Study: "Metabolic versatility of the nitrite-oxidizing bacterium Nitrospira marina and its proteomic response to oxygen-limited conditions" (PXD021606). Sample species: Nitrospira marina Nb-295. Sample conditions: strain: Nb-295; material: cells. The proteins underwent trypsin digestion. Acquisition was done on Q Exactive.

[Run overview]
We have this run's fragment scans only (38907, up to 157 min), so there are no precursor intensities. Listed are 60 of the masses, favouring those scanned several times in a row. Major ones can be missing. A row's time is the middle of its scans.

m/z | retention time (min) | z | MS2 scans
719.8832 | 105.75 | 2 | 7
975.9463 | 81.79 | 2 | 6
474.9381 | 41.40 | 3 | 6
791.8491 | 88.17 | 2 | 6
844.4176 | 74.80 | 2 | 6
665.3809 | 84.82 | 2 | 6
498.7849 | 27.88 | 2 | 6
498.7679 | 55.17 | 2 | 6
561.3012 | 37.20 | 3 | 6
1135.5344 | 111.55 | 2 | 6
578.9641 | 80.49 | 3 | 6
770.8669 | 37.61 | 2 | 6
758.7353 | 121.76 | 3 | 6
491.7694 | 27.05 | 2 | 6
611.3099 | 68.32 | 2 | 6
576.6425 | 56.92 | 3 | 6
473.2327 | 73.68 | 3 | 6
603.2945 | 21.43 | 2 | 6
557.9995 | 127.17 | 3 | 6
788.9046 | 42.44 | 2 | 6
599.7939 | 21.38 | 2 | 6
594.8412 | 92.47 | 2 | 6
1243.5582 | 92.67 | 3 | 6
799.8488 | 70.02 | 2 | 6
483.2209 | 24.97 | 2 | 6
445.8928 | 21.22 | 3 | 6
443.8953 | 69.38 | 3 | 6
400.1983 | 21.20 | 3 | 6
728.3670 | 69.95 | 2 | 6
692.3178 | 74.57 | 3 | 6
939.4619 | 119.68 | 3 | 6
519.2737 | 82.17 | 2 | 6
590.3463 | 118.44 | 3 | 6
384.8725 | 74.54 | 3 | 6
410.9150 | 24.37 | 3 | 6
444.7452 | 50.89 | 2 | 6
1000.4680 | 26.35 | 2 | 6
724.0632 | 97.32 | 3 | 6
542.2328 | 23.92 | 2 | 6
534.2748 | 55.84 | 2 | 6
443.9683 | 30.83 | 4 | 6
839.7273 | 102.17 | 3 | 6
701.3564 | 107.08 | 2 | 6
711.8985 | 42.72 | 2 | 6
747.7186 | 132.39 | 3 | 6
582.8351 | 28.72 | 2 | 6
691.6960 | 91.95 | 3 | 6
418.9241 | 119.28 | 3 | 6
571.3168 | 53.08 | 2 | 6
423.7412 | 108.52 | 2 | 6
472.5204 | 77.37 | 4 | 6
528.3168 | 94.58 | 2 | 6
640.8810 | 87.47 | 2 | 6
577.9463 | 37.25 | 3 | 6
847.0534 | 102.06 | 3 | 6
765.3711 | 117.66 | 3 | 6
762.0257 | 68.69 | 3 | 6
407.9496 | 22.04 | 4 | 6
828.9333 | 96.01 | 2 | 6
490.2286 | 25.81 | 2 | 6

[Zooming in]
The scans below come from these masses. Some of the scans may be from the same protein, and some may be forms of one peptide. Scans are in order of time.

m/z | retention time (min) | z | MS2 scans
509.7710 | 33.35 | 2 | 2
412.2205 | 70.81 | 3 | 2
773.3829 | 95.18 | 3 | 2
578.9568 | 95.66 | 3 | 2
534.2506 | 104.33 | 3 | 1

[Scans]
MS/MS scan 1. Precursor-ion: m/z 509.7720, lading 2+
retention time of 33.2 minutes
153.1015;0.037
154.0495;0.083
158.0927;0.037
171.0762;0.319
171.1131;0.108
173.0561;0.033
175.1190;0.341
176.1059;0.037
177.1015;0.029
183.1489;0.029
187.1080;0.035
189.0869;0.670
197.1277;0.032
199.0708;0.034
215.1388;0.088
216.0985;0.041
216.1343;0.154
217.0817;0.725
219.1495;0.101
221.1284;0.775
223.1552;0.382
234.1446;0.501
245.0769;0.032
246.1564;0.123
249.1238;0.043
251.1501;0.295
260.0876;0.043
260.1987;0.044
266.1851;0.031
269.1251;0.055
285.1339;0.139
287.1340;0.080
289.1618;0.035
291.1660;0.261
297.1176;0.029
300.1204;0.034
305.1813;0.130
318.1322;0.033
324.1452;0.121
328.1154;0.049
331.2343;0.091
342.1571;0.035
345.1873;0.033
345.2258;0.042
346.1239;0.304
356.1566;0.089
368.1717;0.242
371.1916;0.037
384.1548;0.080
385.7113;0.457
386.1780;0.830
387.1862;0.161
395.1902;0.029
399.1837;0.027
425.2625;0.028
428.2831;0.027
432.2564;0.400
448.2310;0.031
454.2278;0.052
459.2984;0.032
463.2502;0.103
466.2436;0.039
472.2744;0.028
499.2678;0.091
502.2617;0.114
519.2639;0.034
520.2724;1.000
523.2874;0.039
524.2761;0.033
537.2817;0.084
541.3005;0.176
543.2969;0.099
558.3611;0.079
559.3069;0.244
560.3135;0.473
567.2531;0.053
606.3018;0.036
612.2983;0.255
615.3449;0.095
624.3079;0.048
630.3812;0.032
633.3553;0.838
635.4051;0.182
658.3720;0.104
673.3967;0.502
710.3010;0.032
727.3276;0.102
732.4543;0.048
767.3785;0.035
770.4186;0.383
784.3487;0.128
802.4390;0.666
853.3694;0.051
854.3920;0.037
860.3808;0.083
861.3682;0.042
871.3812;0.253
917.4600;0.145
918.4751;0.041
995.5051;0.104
Hits: {"TFHIGGTASK": 0.99}
From: DNA-directed RNA polymerase subunit beta' (rpoC, D8PCU5, Nitrospira defluvii)
Assignments:
internal-GGT	216.0985
y2-18	216.1343
a2	221.1284
y2	234.1446
b2	249.1238
internal-GGTA	287.1340
y3	305.1813
b3-18	368.1717
y8(2+)	385.7113
b3	386.1780
y5	463.2502
b4	499.2678
y6-18	502.2617
y6	520.2724
y7-18	615.3449
y7	633.3553
b8-18	767.3785
y8	770.4186

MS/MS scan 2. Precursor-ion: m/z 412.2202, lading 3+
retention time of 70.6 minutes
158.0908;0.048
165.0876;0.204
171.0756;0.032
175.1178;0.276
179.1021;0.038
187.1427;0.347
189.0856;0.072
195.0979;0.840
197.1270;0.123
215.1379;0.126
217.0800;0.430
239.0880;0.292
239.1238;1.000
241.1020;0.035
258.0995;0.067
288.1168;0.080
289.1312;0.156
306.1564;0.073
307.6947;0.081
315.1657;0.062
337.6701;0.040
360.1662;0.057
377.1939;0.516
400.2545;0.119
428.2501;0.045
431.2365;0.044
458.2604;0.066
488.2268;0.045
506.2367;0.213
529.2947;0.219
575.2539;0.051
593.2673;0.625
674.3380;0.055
Hits: {"TLKDAISEAMR": 0.99}
From: Tryptophan synthase beta chain (trpB, A0ABN7M233, Nitrospira defluvii)
Assignments:
y1-17	158.0908
y1	175.1178
a2	187.1427
internal-SE-28	189.0856
b2-18	197.1270
b2	215.1379
internal-SE	217.0800
internal-SEA	288.1168
y2-17	289.1312
y2	306.1564
internal-KDA	315.1657
y3-17	360.1662
y3	377.1939
internal-LKDA	428.2501
b4	458.2604
y4-18	488.2268
y4	506.2367
b5	529.2947
y5-18	575.2539
y5	593.2673

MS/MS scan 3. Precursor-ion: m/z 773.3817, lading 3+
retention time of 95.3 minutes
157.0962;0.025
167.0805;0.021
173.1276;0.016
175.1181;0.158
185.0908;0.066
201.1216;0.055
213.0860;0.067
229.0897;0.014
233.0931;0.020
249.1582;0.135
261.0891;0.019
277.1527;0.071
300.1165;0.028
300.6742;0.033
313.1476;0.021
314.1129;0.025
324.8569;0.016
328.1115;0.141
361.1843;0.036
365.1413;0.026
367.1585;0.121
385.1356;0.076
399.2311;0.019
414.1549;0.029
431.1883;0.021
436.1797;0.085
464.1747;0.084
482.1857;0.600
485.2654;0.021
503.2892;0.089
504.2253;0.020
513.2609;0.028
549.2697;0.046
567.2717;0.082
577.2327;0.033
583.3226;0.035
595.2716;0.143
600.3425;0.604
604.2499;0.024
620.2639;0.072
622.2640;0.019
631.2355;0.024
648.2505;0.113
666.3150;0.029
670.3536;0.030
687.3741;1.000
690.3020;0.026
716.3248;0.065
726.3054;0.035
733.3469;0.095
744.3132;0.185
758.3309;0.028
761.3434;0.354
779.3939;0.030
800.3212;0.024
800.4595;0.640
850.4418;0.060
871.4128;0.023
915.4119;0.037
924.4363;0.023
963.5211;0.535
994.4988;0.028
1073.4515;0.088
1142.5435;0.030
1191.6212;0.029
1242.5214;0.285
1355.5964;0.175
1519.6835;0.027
Hits: {"APDSNYLPGPDDIYISPSQIR": 0.99}
From: Transcription termination factor Rho (rho, A0A0K2G8R5, Nitrospira moscoviensis)
Assignments:
internal-SP-28	157.0962
internal-SP-18	167.0805
internal-IS-28	173.1276
y1	175.1181
internal-SP	185.0908
internal-IS	201.1216
internal-PD	213.0860
internal-YL-28	249.1582
internal-YL	277.1527
internal-PDS	300.1165
y5(2+)	300.6742
internal-PSQ	313.1476
internal-PDD	328.1115
internal-SNY	365.1413
internal-PGPD	367.1585
internal-GPDD	385.1356
y3-17	399.2311
internal-PGPDD	482.1857
y4	503.2892
y5-17	583.3226
internal-PGPDDI	595.2716
y5	600.3425
a6	620.2639
b6-17	631.2355
b6	648.2505
y6-17	670.3536
y6	687.3741
internal-PDSNYL	690.3020
a7	733.3469
b7-17	744.3132
b7	761.3434
y14(2+)	779.3939
y7	800.4595
b9	915.4119
y8	963.5211
y10	1191.6212
b12	1242.5214
b13	1355.5964

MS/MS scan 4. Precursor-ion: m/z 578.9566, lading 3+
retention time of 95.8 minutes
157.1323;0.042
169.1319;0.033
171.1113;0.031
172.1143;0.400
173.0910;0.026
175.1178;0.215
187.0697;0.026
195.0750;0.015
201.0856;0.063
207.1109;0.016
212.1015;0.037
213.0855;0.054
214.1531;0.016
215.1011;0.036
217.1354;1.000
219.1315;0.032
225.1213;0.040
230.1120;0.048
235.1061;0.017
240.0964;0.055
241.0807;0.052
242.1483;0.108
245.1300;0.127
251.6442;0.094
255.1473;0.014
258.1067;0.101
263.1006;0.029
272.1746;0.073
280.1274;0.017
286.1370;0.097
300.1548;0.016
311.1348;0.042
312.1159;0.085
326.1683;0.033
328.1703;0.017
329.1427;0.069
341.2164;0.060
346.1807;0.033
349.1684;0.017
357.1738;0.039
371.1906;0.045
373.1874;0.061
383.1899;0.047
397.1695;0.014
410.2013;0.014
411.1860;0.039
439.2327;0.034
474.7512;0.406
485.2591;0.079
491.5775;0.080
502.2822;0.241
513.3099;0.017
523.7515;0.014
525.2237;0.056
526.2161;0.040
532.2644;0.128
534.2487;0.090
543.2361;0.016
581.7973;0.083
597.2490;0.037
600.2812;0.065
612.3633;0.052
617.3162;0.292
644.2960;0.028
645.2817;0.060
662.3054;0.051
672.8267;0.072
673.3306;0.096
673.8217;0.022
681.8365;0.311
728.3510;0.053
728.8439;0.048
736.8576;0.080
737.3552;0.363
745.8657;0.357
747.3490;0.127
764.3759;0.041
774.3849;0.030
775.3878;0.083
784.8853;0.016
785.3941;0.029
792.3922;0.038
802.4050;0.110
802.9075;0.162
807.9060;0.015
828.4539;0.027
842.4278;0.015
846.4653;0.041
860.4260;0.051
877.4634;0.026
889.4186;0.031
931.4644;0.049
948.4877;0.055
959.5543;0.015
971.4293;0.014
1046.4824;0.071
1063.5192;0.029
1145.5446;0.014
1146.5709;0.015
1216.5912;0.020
Hits: {"MLQEAVDALFDNGRR": 0.99}
From: DNA-directed RNA polymerase subunit beta' (rpoC, D8PCU5, Nitrospira defluvii)
Assignments:
internal-AV	171.1113
internal-EA-28	173.0910
y1	175.1178
internal-DA	187.0697
internal-EA	201.0856
internal-LQ-28	214.1531
internal-VD	215.1011
a2	217.1354
internal-QE-28	230.1120
internal-FD-28	235.1061
internal-QE-18	240.0964
internal-LQ	242.1483
b2	245.1300
y4(2+)	251.6442
internal-QE	258.1067
internal-FD	263.1006
internal-AVD	286.1370
y5-18(2+)	300.1548
internal-QEA-18	311.1348
internal-NGR	328.1703
internal-QEA	329.1427
internal-AVDA	357.1738
internal-LQE	371.1906
b3	373.1874
y7(2+)	439.2327
y8(2+)	474.7512
y4-17	485.2591
y4	502.2822
y9-17(2+)	523.7515
y9(2+)	532.2644
y10(2+)	581.7973
y5-17	600.2812
y12-18(2+)	672.8267
y12-17(2+)	673.3306
y12(2+)	681.8365
y13-18(2+)	736.8576
y13-17(2+)	737.3552
y13(2+)	745.8657
y6-17	747.3490
y6	764.3759
y14(2+)	802.4050
y14(2+) M+1	802.9075
y7-17	860.4260
y7	877.4634
y8-17	931.4644
y8	948.4877
y9	1063.5192
y11-17	1216.5912

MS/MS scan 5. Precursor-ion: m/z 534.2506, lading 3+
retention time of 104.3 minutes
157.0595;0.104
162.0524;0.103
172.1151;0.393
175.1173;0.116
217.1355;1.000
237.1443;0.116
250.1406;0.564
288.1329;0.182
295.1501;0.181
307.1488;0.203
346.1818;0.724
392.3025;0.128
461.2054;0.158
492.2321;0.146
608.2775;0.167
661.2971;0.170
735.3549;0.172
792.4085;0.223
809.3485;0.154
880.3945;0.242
Hits: {"MLQEAVDALFDNGR and a sodium ion in place of a proton (+21.982 Da), position not fixed by the fragments": 0.90}
From: DNA-directed RNA polymerase subunit beta' (rpoC, D8PCU5, Nitrospira defluvii)
Assignments:
y1	175.1173
a2	217.1355
y3	346.1818
y4	461.2054
y5	608.2775
y13(2+)	735.3549
y7	792.4085
b7	809.3485
b8	880.3945

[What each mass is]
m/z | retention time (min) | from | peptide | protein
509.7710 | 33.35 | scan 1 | TFHIGGTASK | rpoC
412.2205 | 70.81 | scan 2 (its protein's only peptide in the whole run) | TLKDAISEAMR | trpB (rests on one peptide)
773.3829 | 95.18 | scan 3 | APDSNYLPGPDDIYISPSQIR | rho
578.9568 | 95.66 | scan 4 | MLQEAVDALFDNGRR | rpoC
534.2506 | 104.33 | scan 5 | MLQEAVDALFDNGR and a sodium ion in place of a proton (+21.982 Da), position not fixed by the fragments | rpoC

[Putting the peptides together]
- Scans 1, 4 and 5: 3 peptides of DNA-directed RNA polymerase subunit beta' (rpoC, D8PCU5, Nitrospira defluvii). These scans cover residues 299-313 and 916-925 of its 1396 residues.